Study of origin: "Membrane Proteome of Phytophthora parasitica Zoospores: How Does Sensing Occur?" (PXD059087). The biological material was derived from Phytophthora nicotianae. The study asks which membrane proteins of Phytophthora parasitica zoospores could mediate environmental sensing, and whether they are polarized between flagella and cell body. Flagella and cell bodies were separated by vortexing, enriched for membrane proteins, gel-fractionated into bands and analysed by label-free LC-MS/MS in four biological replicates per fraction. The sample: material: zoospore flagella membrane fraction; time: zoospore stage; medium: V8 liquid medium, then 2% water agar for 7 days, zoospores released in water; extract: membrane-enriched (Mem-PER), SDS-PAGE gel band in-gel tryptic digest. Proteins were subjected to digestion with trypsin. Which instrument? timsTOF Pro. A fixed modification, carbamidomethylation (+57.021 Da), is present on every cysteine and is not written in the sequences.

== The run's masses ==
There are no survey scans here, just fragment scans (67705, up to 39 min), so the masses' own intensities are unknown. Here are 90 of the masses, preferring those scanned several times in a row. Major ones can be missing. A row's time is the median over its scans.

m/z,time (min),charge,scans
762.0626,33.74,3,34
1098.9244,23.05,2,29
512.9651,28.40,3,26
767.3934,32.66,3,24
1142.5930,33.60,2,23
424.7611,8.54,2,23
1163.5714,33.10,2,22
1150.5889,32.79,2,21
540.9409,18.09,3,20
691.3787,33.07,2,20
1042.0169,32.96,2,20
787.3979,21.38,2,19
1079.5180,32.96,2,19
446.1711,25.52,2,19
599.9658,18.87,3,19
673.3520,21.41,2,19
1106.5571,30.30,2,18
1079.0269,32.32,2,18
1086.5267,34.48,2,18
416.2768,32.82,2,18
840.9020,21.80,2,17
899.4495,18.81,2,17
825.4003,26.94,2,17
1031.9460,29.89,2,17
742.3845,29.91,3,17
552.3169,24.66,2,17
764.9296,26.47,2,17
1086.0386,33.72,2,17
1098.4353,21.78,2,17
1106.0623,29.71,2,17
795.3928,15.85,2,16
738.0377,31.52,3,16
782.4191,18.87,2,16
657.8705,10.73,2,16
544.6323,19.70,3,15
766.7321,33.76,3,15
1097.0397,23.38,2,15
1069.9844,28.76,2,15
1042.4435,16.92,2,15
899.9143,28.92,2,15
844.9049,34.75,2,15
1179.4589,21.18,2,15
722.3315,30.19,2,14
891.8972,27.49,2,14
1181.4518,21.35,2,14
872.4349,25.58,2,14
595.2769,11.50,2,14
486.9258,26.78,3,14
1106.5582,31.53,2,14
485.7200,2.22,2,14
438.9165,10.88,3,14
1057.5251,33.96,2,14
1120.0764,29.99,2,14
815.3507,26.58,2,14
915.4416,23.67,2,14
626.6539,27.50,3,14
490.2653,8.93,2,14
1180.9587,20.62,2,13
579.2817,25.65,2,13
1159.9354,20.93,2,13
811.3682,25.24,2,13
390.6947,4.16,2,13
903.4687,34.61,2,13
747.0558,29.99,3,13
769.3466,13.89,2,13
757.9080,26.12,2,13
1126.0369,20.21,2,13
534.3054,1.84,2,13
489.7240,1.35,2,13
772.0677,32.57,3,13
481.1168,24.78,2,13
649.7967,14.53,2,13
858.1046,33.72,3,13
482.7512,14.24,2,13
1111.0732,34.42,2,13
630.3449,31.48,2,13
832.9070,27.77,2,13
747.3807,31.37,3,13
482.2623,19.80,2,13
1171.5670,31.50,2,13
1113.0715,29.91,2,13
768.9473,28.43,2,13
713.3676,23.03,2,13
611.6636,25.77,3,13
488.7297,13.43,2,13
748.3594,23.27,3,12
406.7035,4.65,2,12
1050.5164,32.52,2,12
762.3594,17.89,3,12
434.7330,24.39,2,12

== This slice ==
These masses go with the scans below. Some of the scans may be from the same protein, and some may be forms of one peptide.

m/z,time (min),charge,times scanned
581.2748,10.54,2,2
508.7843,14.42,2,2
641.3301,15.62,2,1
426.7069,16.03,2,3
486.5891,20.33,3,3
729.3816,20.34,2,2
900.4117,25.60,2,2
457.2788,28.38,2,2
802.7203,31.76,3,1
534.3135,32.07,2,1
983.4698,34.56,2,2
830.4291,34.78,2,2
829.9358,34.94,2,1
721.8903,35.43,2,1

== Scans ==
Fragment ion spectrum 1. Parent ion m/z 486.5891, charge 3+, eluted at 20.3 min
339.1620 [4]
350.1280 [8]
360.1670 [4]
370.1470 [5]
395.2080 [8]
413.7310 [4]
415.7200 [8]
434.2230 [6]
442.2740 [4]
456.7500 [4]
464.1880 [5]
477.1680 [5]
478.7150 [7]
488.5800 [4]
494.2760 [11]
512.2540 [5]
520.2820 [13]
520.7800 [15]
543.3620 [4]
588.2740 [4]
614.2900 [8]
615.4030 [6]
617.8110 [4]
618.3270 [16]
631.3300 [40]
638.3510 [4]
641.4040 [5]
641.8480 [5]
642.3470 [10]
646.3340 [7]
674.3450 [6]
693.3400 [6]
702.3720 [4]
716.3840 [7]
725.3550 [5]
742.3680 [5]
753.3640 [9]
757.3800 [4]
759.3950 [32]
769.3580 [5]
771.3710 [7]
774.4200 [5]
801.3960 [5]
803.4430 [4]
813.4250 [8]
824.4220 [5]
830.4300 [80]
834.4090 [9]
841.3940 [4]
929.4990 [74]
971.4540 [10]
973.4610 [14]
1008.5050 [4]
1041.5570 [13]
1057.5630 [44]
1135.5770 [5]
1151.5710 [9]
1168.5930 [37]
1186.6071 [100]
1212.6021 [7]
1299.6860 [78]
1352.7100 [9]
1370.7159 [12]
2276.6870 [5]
Ion assignments: 395.21: y3; 415.72: y7++; 456.75: y8-NH3++; 494.28: y4; 520.78: y9-NH3++; 631.33: y5; 742.37: y6-NH3; 759.40: y6; 830.43: y7; 929.50: y8; 1057.56: y9; 1168.59: y10-H2O; 1186.61: y10; 1299.69: y11; 1352.71: y12-H2O; 1370.72: y12
Peptide: SAIEQVAQHVGYR
How sure: confident
Alternatives: none close
From: Phospholipid-transporting ATPase (L914_05883, W2NQL7)

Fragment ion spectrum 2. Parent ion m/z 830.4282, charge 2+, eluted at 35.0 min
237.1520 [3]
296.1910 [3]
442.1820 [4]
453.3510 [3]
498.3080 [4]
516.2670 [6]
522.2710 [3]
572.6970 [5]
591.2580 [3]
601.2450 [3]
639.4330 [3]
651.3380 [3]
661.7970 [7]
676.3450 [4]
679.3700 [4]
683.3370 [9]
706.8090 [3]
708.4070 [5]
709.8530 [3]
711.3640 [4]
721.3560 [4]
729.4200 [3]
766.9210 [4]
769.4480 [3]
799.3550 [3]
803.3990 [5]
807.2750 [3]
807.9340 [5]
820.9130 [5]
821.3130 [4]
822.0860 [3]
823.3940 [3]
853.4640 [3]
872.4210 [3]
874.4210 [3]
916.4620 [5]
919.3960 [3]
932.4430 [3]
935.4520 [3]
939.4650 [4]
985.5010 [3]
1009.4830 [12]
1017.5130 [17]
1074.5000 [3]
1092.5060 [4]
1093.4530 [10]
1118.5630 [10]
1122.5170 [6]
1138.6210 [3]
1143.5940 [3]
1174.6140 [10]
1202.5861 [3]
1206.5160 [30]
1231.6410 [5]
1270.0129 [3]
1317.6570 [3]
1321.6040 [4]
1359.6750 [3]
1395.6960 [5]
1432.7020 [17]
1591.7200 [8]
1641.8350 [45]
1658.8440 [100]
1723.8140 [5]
Ion assignments: 453.35: b4; 803.40: y7; 820.91: precursor-H2O++; 932.44: y8; 1206.52: y10; 1432.70: y12
Peptide: LLIINCEDLDDLGR with an M+1 precursor
How sure: possible
Alternatives: none close
From: Phospholipid-transporting ATPase (L914_05883, W2NQL7), if the peptide is right

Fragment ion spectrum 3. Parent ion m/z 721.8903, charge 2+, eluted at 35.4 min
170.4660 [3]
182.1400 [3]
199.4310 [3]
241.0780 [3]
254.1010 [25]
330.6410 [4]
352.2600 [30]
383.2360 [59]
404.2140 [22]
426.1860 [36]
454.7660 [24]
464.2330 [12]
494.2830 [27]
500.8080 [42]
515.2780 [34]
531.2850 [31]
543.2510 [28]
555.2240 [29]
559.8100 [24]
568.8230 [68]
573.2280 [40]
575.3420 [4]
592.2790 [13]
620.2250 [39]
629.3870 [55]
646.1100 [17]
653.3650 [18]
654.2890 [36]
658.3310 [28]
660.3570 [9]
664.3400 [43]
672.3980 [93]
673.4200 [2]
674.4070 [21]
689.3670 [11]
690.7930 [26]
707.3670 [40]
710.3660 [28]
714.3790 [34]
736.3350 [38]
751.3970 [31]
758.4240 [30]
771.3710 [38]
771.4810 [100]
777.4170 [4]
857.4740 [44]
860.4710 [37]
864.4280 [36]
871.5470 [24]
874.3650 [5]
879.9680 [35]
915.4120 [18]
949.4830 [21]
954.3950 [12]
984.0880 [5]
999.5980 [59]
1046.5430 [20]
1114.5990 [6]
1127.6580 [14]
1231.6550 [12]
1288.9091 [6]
Ion assignments: 426.19: b3-H2O; 555.22: b4-H2O; 573.23: b4; 654.29: b5-H2O; 672.40: y6; 771.37: b6; 771.48: y7; 999.60: y9; 1127.66: y10
Peptide: EWQEVVVGDILR
How sure: likely
Alternatives: none close
From: Phospholipid-transporting ATPase (L914_05883, W2NQL7), if the peptide is right

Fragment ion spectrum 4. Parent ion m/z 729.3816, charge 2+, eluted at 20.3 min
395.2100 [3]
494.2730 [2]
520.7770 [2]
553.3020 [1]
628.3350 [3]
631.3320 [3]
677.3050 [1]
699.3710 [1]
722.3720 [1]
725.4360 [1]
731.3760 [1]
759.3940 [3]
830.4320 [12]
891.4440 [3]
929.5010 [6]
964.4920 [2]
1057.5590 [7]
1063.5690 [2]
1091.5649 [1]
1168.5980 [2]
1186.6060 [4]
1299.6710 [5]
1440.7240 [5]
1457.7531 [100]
Same neutral mass as scan 1, in a different charge state and at about the same time. Recurring here: scan 1's y3, y4, y5, y6, y7, y8, y9 and y10.
Ion assignments: 395.21: y3; 494.27: y4; 520.78: y9-NH3++; 628.34: b6; 631.33: y5; 699.37: b7; 759.39: y6; 830.43: y7; 929.50: y8; 964.49: b9; 1057.56: y9; 1063.57: b10; 1168.60: y10-H2O; 1186.61: y10; 1457.75: precursor
Peptide: SAIEQVAQHVGYR
How sure: confident
Alternatives: none close
From: Phospholipid-transporting ATPase (L914_05883, W2NQL7)

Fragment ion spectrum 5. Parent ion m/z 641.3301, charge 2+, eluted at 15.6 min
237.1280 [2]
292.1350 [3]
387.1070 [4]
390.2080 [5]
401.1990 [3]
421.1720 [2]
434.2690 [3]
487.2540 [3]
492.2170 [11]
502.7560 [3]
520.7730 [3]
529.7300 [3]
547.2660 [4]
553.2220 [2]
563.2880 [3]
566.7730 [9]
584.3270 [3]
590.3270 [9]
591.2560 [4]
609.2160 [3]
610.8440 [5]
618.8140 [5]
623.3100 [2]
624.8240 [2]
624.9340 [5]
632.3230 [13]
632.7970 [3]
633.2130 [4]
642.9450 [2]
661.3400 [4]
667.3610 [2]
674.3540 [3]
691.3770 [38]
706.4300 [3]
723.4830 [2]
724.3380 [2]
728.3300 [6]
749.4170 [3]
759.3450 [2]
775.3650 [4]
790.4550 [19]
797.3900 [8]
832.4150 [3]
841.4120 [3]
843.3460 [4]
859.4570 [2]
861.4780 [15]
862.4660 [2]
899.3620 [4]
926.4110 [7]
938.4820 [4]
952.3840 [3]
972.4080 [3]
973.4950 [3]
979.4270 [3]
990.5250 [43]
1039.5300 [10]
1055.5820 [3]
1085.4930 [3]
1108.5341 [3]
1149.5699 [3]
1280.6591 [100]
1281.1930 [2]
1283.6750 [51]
Ion assignments: 292.14: b2; 390.21: y3; 421.17: b3; 487.25: y9-NH3++; 492.22: b4; 590.33: y5; 632.32: precursor-H2O++; 674.35: y6-NH3; 691.38: y6; 790.46: y7; 861.48: y8; 973.50: y9-NH3; 990.53: y9
Peptide: YQEAVTSLTNR
How sure: confident
Alternatives: none close
From: Phospholipid-transporting ATPase (L914_05883, W2NQL7)

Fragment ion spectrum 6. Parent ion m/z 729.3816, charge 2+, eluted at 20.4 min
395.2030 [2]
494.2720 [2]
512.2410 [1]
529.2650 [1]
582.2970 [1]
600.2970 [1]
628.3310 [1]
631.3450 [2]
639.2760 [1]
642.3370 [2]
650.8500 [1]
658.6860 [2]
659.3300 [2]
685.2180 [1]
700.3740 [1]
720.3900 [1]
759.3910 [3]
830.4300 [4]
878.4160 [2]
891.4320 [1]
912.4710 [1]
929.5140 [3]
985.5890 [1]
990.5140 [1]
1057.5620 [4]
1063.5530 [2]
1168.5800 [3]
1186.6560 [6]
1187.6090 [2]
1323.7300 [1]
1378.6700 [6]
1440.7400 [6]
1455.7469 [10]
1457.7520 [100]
The same precursor as scan 4 and at about the same time. Recurring here: that scan's b6, b10, y3, y4, y6, y7 and y9.
Ion assignments: 395.20: y3; 494.27: y4; 512.24: b5-NH3; 529.27: b5; 628.33: b6; 759.39: y6; 830.43: y7; 912.47: y8-NH3; 1057.56: y9; 1063.55: b10; 1168.58: y10-H2O; 1457.75: precursor
Peptide: SAIEQVAQHVGYR
How sure: probable
Alternatives: none close
From: Phospholipid-transporting ATPase (L914_05883, W2NQL7)

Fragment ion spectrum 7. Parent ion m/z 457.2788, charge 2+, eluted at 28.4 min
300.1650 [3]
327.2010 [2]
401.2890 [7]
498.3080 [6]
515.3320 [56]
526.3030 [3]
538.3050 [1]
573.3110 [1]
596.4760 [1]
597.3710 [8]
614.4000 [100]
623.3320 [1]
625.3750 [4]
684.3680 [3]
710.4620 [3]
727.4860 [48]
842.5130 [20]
Ion assignments: 401.29: y3; 498.31: y4-NH3; 515.33: y4; 597.37: y5-NH3; 614.40: y5; 710.46: y6-NH3; 727.49: y6; 842.51: y7
Peptide: ADIVNLIR
How sure: confident
Alternatives: none close
From: Phospholipid-transporting ATPase (L914_05883, W2NQL7)

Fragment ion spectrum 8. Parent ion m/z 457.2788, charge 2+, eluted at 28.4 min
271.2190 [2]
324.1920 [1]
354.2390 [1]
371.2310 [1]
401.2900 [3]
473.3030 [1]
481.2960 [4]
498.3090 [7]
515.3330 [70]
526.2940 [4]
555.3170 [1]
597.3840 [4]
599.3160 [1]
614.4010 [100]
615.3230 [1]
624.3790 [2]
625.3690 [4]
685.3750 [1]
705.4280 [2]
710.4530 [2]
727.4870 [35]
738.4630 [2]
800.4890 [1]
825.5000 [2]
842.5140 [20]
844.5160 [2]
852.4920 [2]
The same precursor as scan 7 and at about the same time. The peaks in common include that scan's y3, y4, y5, y6 and y7.
Ion assignments: 401.29: y3; 498.31: y4-NH3; 515.33: y4; 614.40: y5; 710.45: y6-NH3; 727.49: y6; 842.51: y7
Peptide: ADIVNLIR
How sure: confident
Alternatives: none close
From: Phospholipid-transporting ATPase (L914_05883, W2NQL7)

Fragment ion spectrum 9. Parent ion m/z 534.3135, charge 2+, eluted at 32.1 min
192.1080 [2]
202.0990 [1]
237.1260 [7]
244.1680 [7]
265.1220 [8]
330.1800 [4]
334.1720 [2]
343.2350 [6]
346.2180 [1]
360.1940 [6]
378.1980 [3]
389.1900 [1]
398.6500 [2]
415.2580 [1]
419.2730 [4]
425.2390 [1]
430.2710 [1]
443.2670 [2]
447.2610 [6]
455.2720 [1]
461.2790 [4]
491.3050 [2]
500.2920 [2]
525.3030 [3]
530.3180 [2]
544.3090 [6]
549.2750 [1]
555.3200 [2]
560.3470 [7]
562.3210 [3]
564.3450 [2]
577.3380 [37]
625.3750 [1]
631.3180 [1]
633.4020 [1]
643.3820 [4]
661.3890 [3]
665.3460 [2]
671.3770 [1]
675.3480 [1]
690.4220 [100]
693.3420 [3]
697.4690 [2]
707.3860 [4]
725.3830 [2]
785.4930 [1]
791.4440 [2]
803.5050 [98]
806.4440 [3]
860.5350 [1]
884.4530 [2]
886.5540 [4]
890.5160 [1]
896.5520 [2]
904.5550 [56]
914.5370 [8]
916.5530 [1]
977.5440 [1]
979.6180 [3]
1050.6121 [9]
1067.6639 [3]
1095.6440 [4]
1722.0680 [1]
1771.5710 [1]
Ion assignments: 237.13: a2; 244.17: y2; 265.12: b2; 343.24: y3; 360.19: b3-H2O; 378.20: b3; 415.26: internal TIIS; 447.26: internal ISFV; 461.28: internal IISF; 525.30: precursor-H2O++; 577.34: y5; 690.42: y6; 707.39: b6-H2O; 725.38: b6; 785.49: y7-H2O; 803.51: y7; 806.44: b7-H2O; 886.55: y8-H2O; 904.56: y8
Peptide: YTIISFVPK
How sure: confident
Alternatives: none close
From: Phospholipid-transporting ATPase (L914_05883, W2NQL7)

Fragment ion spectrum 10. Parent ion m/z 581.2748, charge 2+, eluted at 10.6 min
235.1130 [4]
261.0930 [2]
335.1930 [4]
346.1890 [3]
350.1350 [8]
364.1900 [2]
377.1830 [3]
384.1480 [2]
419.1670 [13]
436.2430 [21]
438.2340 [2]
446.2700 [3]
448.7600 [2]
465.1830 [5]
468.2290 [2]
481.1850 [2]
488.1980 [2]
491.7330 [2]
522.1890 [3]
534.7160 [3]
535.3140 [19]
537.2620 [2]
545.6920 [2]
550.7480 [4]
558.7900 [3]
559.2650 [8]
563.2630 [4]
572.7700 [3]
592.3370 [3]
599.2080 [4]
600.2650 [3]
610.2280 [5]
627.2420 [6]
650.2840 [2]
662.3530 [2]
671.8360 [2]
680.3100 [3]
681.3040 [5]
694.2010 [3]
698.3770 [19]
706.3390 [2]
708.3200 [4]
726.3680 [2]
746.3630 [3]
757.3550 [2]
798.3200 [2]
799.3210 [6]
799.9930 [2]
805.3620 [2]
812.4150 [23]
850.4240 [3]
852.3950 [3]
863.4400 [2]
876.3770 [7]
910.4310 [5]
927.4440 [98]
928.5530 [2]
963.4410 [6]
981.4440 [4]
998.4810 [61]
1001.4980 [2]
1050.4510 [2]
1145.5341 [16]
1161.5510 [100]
Ion assignments: 335.19: y3; 350.14: b3; 364.19: internal YVT; 377.18: internal NYV; 436.24: y4; 535.31: y5; 627.24: b5; 698.38: y6; 812.42: y7; 927.44: y8; 998.48: y9; 1161.55: precursor
Peptide: YADNYVTTSK
How sure: confident
Alternatives: none close
From: Phospholipid-transporting ATPase (L914_05883, W2NQL7)

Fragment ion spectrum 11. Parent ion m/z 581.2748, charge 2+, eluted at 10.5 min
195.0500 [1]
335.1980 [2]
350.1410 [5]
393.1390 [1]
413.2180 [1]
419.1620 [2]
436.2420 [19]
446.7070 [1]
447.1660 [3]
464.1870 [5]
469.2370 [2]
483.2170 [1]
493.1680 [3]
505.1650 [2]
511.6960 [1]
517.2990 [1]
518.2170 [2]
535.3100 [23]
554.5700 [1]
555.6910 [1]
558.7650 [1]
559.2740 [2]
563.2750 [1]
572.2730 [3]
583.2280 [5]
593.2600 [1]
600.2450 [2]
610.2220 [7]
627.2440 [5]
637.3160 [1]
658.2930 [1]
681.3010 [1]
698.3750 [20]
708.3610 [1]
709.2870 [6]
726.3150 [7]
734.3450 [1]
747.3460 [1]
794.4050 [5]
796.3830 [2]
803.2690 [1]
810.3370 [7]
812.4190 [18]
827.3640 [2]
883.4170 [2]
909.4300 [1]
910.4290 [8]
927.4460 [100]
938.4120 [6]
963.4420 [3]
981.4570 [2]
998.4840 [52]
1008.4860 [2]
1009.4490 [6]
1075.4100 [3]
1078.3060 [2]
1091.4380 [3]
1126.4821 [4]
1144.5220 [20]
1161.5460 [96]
The same precursor as scan 10 and at about the same time. Shared peaks include scan 10's b5, y3, y4, y5, y6, y7, y8 and y9.
Ion assignments: 335.20: y3; 436.24: y4; 517.30: y5-H2O; 535.31: y5; 572.27: precursor-H2O++; 610.22: b5-NH3; 627.24: b5; 698.38: y6; 709.29: b6-NH3; 726.32: b6; 794.41: y7-H2O; 810.34: b7-NH3; 812.42: y7; 827.36: b7; 909.43: y8-H2O; 927.45: y8; 981.46: y9-NH3; 998.48: y9; 1161.55: precursor
Peptide: YADNYVTTSK
How sure: confident
Alternatives: none close
From: Phospholipid-transporting ATPase (L914_05883, W2NQL7)

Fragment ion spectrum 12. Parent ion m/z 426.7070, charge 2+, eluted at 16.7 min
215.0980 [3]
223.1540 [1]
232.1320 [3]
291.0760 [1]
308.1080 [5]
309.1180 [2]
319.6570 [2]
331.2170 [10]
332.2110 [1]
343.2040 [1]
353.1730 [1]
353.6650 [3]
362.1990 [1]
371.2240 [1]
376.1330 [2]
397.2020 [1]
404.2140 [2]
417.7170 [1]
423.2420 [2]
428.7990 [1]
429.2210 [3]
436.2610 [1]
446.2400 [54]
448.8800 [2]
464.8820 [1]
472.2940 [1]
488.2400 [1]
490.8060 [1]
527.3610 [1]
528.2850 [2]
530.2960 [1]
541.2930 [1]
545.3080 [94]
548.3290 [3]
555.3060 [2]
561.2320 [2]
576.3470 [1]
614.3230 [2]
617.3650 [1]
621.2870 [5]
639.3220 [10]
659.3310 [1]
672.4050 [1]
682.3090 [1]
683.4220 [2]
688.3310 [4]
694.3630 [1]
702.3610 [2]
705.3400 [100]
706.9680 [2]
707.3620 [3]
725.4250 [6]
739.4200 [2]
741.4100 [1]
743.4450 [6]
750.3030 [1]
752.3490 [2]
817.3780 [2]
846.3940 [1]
Ion assignments: -
Peptide: no confident match

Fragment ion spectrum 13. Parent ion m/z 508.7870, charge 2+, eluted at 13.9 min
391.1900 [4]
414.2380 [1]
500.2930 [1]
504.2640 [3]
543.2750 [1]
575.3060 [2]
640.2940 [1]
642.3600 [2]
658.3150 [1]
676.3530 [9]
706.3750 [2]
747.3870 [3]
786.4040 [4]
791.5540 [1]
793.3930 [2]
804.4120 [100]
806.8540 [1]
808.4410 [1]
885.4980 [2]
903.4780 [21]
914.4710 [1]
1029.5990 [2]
Ion assignments: 391.19: y3; 504.26: y4; 575.31: y5; 676.35: y6; 747.39: y7; 786.40: y8-H2O; 804.41: y8; 903.48: y9
Peptide: IVGATAIEDK
How sure: confident
Alternatives: none close
From: Phospholipid-transporting ATPase (L914_05883, W2NQL7)

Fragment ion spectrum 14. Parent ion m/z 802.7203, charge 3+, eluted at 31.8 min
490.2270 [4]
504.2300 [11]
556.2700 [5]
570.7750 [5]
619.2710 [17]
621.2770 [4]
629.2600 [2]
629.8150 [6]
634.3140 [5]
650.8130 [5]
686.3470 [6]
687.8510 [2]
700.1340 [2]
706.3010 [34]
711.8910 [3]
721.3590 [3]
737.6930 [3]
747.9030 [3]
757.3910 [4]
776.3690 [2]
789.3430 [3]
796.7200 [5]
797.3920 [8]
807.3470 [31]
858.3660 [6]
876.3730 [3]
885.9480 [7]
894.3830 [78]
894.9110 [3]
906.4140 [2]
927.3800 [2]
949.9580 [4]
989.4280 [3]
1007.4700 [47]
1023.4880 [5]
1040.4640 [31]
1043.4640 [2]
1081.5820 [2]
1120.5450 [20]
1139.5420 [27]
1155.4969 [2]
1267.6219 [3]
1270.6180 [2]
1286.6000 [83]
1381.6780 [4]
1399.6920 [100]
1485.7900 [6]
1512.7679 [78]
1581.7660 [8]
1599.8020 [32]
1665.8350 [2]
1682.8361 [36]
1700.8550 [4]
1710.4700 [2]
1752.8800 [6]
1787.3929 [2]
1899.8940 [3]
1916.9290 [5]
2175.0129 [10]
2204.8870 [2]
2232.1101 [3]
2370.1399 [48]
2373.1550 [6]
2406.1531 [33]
Ion assignments: 490.23: y4; 504.23: y9++; 619.27: y5; 634.31: y11++; 706.30: y6; 789.34: y7-H2O; 796.72: precursor-H2O+++; 807.35: y7; 876.37: y8-H2O; 894.38: y8; 949.96: b18-H2O++; 1007.47: y9; 1023.49: b19++; 1040.46: b10; 1120.55: y10; 1139.54: b11; 1267.62: y11; 1286.60: b12; 1381.68: b13-H2O; 1399.69: b13; 1512.77: b14; 1599.80: b15; 1682.84: b16-H2O; 1700.86: b16; 1899.89: b18-NH3; 1916.93: b18; 2175.01: b20; 2406.15: precursor
Peptide: LGDRDEAPADVFILSTSEEEGR
How sure: confident
Alternatives: none close
From: Phospholipid-transporting ATPase (L914_05883, W2NQL7)

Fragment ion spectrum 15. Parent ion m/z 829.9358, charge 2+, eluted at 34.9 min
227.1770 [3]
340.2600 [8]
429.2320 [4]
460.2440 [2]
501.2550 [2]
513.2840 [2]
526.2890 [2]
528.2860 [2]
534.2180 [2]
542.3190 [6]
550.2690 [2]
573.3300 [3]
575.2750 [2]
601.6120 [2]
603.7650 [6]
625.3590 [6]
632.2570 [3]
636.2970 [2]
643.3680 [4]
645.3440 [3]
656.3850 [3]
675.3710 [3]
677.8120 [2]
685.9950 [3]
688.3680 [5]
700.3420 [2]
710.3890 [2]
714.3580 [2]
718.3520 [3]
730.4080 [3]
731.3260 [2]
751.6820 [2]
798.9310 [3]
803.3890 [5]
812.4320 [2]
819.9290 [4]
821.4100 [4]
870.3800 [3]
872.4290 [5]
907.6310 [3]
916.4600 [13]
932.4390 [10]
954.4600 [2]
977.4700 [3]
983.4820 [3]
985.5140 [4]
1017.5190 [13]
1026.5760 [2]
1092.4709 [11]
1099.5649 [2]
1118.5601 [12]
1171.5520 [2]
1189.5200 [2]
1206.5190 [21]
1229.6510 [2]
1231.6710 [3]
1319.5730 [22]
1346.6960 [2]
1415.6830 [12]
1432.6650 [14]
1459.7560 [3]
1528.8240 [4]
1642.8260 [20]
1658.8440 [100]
Ion assignments: 227.18: b2; 340.26: b3; 460.24: y4; 501.26: internal IINC; 575.28: y5; 603.77: y10++; 688.37: y6; 710.39: b6-NH3; 803.39: y7; 821.41: precursor-NH3++; 932.44: y8; 954.46: b8-NH3; 1092.47: y9; 1206.52: y10; 1319.57: y11; 1432.67: y12; 1658.84: precursor
Peptide: LLIINCEDLDDLGR
How sure: probable
Alternatives: none close
From: Phospholipid-transporting ATPase (L914_05883, W2NQL7)

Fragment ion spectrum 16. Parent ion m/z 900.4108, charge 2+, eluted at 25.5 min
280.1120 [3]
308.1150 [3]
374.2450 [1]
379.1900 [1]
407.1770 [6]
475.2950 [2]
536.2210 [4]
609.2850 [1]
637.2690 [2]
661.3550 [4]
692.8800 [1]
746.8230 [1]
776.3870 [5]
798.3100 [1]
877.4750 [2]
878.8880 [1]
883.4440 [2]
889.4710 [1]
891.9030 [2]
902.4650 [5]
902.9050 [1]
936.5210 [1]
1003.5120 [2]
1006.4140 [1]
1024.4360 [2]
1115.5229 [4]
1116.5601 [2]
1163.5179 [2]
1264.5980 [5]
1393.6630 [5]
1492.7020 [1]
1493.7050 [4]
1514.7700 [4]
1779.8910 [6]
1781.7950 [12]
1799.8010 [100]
Ion assignments: 280.11: a2; 374.25: y3; 379.19: a3; 407.18: b3; 475.30: y4; 536.22: b4; 637.27: b5; 661.36: y6; 776.39: y7; 889.47: y8; 891.90: precursor-NH3++; 1003.51: y9; 1006.41: b8-H2O; 1024.44: b8; 1264.60: y11; 1492.70: y13; 1799.80: precursor
Peptide: CFVETCNLDGETNLK
How sure: confident
Alternatives: none close
From: Phospholipid-transporting ATPase (L914_05883, W2NQL7)

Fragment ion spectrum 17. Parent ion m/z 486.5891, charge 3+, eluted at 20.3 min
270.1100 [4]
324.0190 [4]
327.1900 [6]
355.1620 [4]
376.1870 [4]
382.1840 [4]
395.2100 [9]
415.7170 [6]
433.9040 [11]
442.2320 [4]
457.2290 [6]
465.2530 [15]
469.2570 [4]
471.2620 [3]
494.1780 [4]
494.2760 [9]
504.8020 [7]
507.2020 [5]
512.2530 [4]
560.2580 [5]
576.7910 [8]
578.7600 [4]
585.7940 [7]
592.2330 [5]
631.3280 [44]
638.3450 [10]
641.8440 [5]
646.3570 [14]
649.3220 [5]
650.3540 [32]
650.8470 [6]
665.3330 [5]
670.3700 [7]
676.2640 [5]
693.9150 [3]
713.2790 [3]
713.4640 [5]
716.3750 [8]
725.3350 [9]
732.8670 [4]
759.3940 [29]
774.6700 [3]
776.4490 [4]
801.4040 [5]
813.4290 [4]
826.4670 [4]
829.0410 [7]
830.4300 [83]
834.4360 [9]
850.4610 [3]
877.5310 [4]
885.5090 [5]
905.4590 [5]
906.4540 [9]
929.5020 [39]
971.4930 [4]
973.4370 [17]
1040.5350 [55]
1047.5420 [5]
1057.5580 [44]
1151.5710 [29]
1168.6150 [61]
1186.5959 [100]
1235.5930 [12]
Same precursor as scan 1 and at about the same time. Shared peaks include scan 1's y4, y5, y6, y7, y7++, y8, y9 and y10.
Ion assignments: 395.21: y3; 415.72: y7++; 442.23: internal AIEQ; 465.25: y8++; 494.28: y4; 631.33: y5; 650.35: y11++; 759.39: y6; 830.43: y7; 929.50: y8; 1040.54: y9-NH3; 1057.56: y9; 1186.60: y10
Peptide: SAIEQVAQHVGYR
How sure: confident
Alternatives: none close
From: Phospholipid-transporting ATPase (L914_05883, W2NQL7)

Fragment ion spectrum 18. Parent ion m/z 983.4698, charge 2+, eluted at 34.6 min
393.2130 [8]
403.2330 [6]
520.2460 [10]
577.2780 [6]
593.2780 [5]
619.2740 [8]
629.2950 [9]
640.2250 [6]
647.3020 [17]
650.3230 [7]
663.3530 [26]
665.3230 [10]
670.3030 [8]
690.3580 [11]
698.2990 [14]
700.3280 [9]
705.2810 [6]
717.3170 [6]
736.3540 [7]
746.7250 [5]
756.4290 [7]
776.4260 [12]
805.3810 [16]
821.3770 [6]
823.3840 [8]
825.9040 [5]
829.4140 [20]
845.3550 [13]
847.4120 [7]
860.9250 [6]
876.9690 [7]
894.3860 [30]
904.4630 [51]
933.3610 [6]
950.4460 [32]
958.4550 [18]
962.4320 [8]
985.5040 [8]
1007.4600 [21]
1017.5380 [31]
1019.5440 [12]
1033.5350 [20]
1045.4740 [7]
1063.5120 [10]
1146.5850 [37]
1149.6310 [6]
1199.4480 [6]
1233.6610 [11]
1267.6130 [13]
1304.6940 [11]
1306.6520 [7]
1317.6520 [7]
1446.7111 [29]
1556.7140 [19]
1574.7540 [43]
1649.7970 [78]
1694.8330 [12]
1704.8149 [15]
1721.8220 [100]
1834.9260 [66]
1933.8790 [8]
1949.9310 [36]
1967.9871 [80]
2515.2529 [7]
Ion assignments: 619.27: y5; 670.30: a7; 698.30: b7; 845.36: b8; 860.93: y16++; 894.39: y8; 958.46: b9; 1007.46: y9; 1267.61: y11; 1649.80: y15
Peptide: DEAPADVFILSTSEEEGR with an M+1 precursor
How sure: likely
Alternatives: none close
From: Phospholipid-transporting ATPase (L914_05883, W2NQL7), if the peptide is right

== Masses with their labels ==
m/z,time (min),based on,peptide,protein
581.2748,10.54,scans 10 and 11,YADNYVTTSK,Phospholipid-transporting ATPase (W2NQL7)
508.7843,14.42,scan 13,IVGATAIEDK,Phospholipid-transporting ATPase (W2NQL7)
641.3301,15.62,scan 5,YQEAVTSLTNR,Phospholipid-transporting ATPase (W2NQL7)
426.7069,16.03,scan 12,unlabelled,-
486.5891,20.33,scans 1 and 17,SAIEQVAQHVGYR,Phospholipid-transporting ATPase (W2NQL7)
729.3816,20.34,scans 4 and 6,SAIEQVAQHVGYR,Phospholipid-transporting ATPase (W2NQL7)
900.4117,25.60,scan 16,CFVETCNLDGETNLK,Phospholipid-transporting ATPase (W2NQL7)
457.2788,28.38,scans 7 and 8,ADIVNLIR,Phospholipid-transporting ATPase (W2NQL7)
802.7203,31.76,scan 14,LGDRDEAPADVFILSTSEEEGR,Phospholipid-transporting ATPase (W2NQL7)
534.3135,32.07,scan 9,YTIISFVPK,Phospholipid-transporting ATPase (W2NQL7)
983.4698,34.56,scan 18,DEAPADVFILSTSEEEGR with an M+1 precursor (uncertain),"Phospholipid-transporting ATPase (W2NQL7), if the peptide is right"
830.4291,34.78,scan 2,LLIINCEDLDDLGR with an M+1 precursor (uncertain),"Phospholipid-transporting ATPase (W2NQL7), if the peptide is right"
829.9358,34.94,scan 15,LLIINCEDLDDLGR,Phospholipid-transporting ATPase (W2NQL7)
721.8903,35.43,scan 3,EWQEVVVGDILR (uncertain),"Phospholipid-transporting ATPase (W2NQL7), if the peptide is right"

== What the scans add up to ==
- Scans 1, 4, 5, 6, 7, 8, 9, 10, 11, 13, 14, 15, 16 and 17: 9 peptides of Phospholipid-transporting ATPase (L914_05883, W2NQL7). These scans cover residues 28-46, 139-175, 178-190, 651-661, 678-687, 733-746 and 825-832 of its 1218 residues. Scans 2, 3 and 18 may belong here too.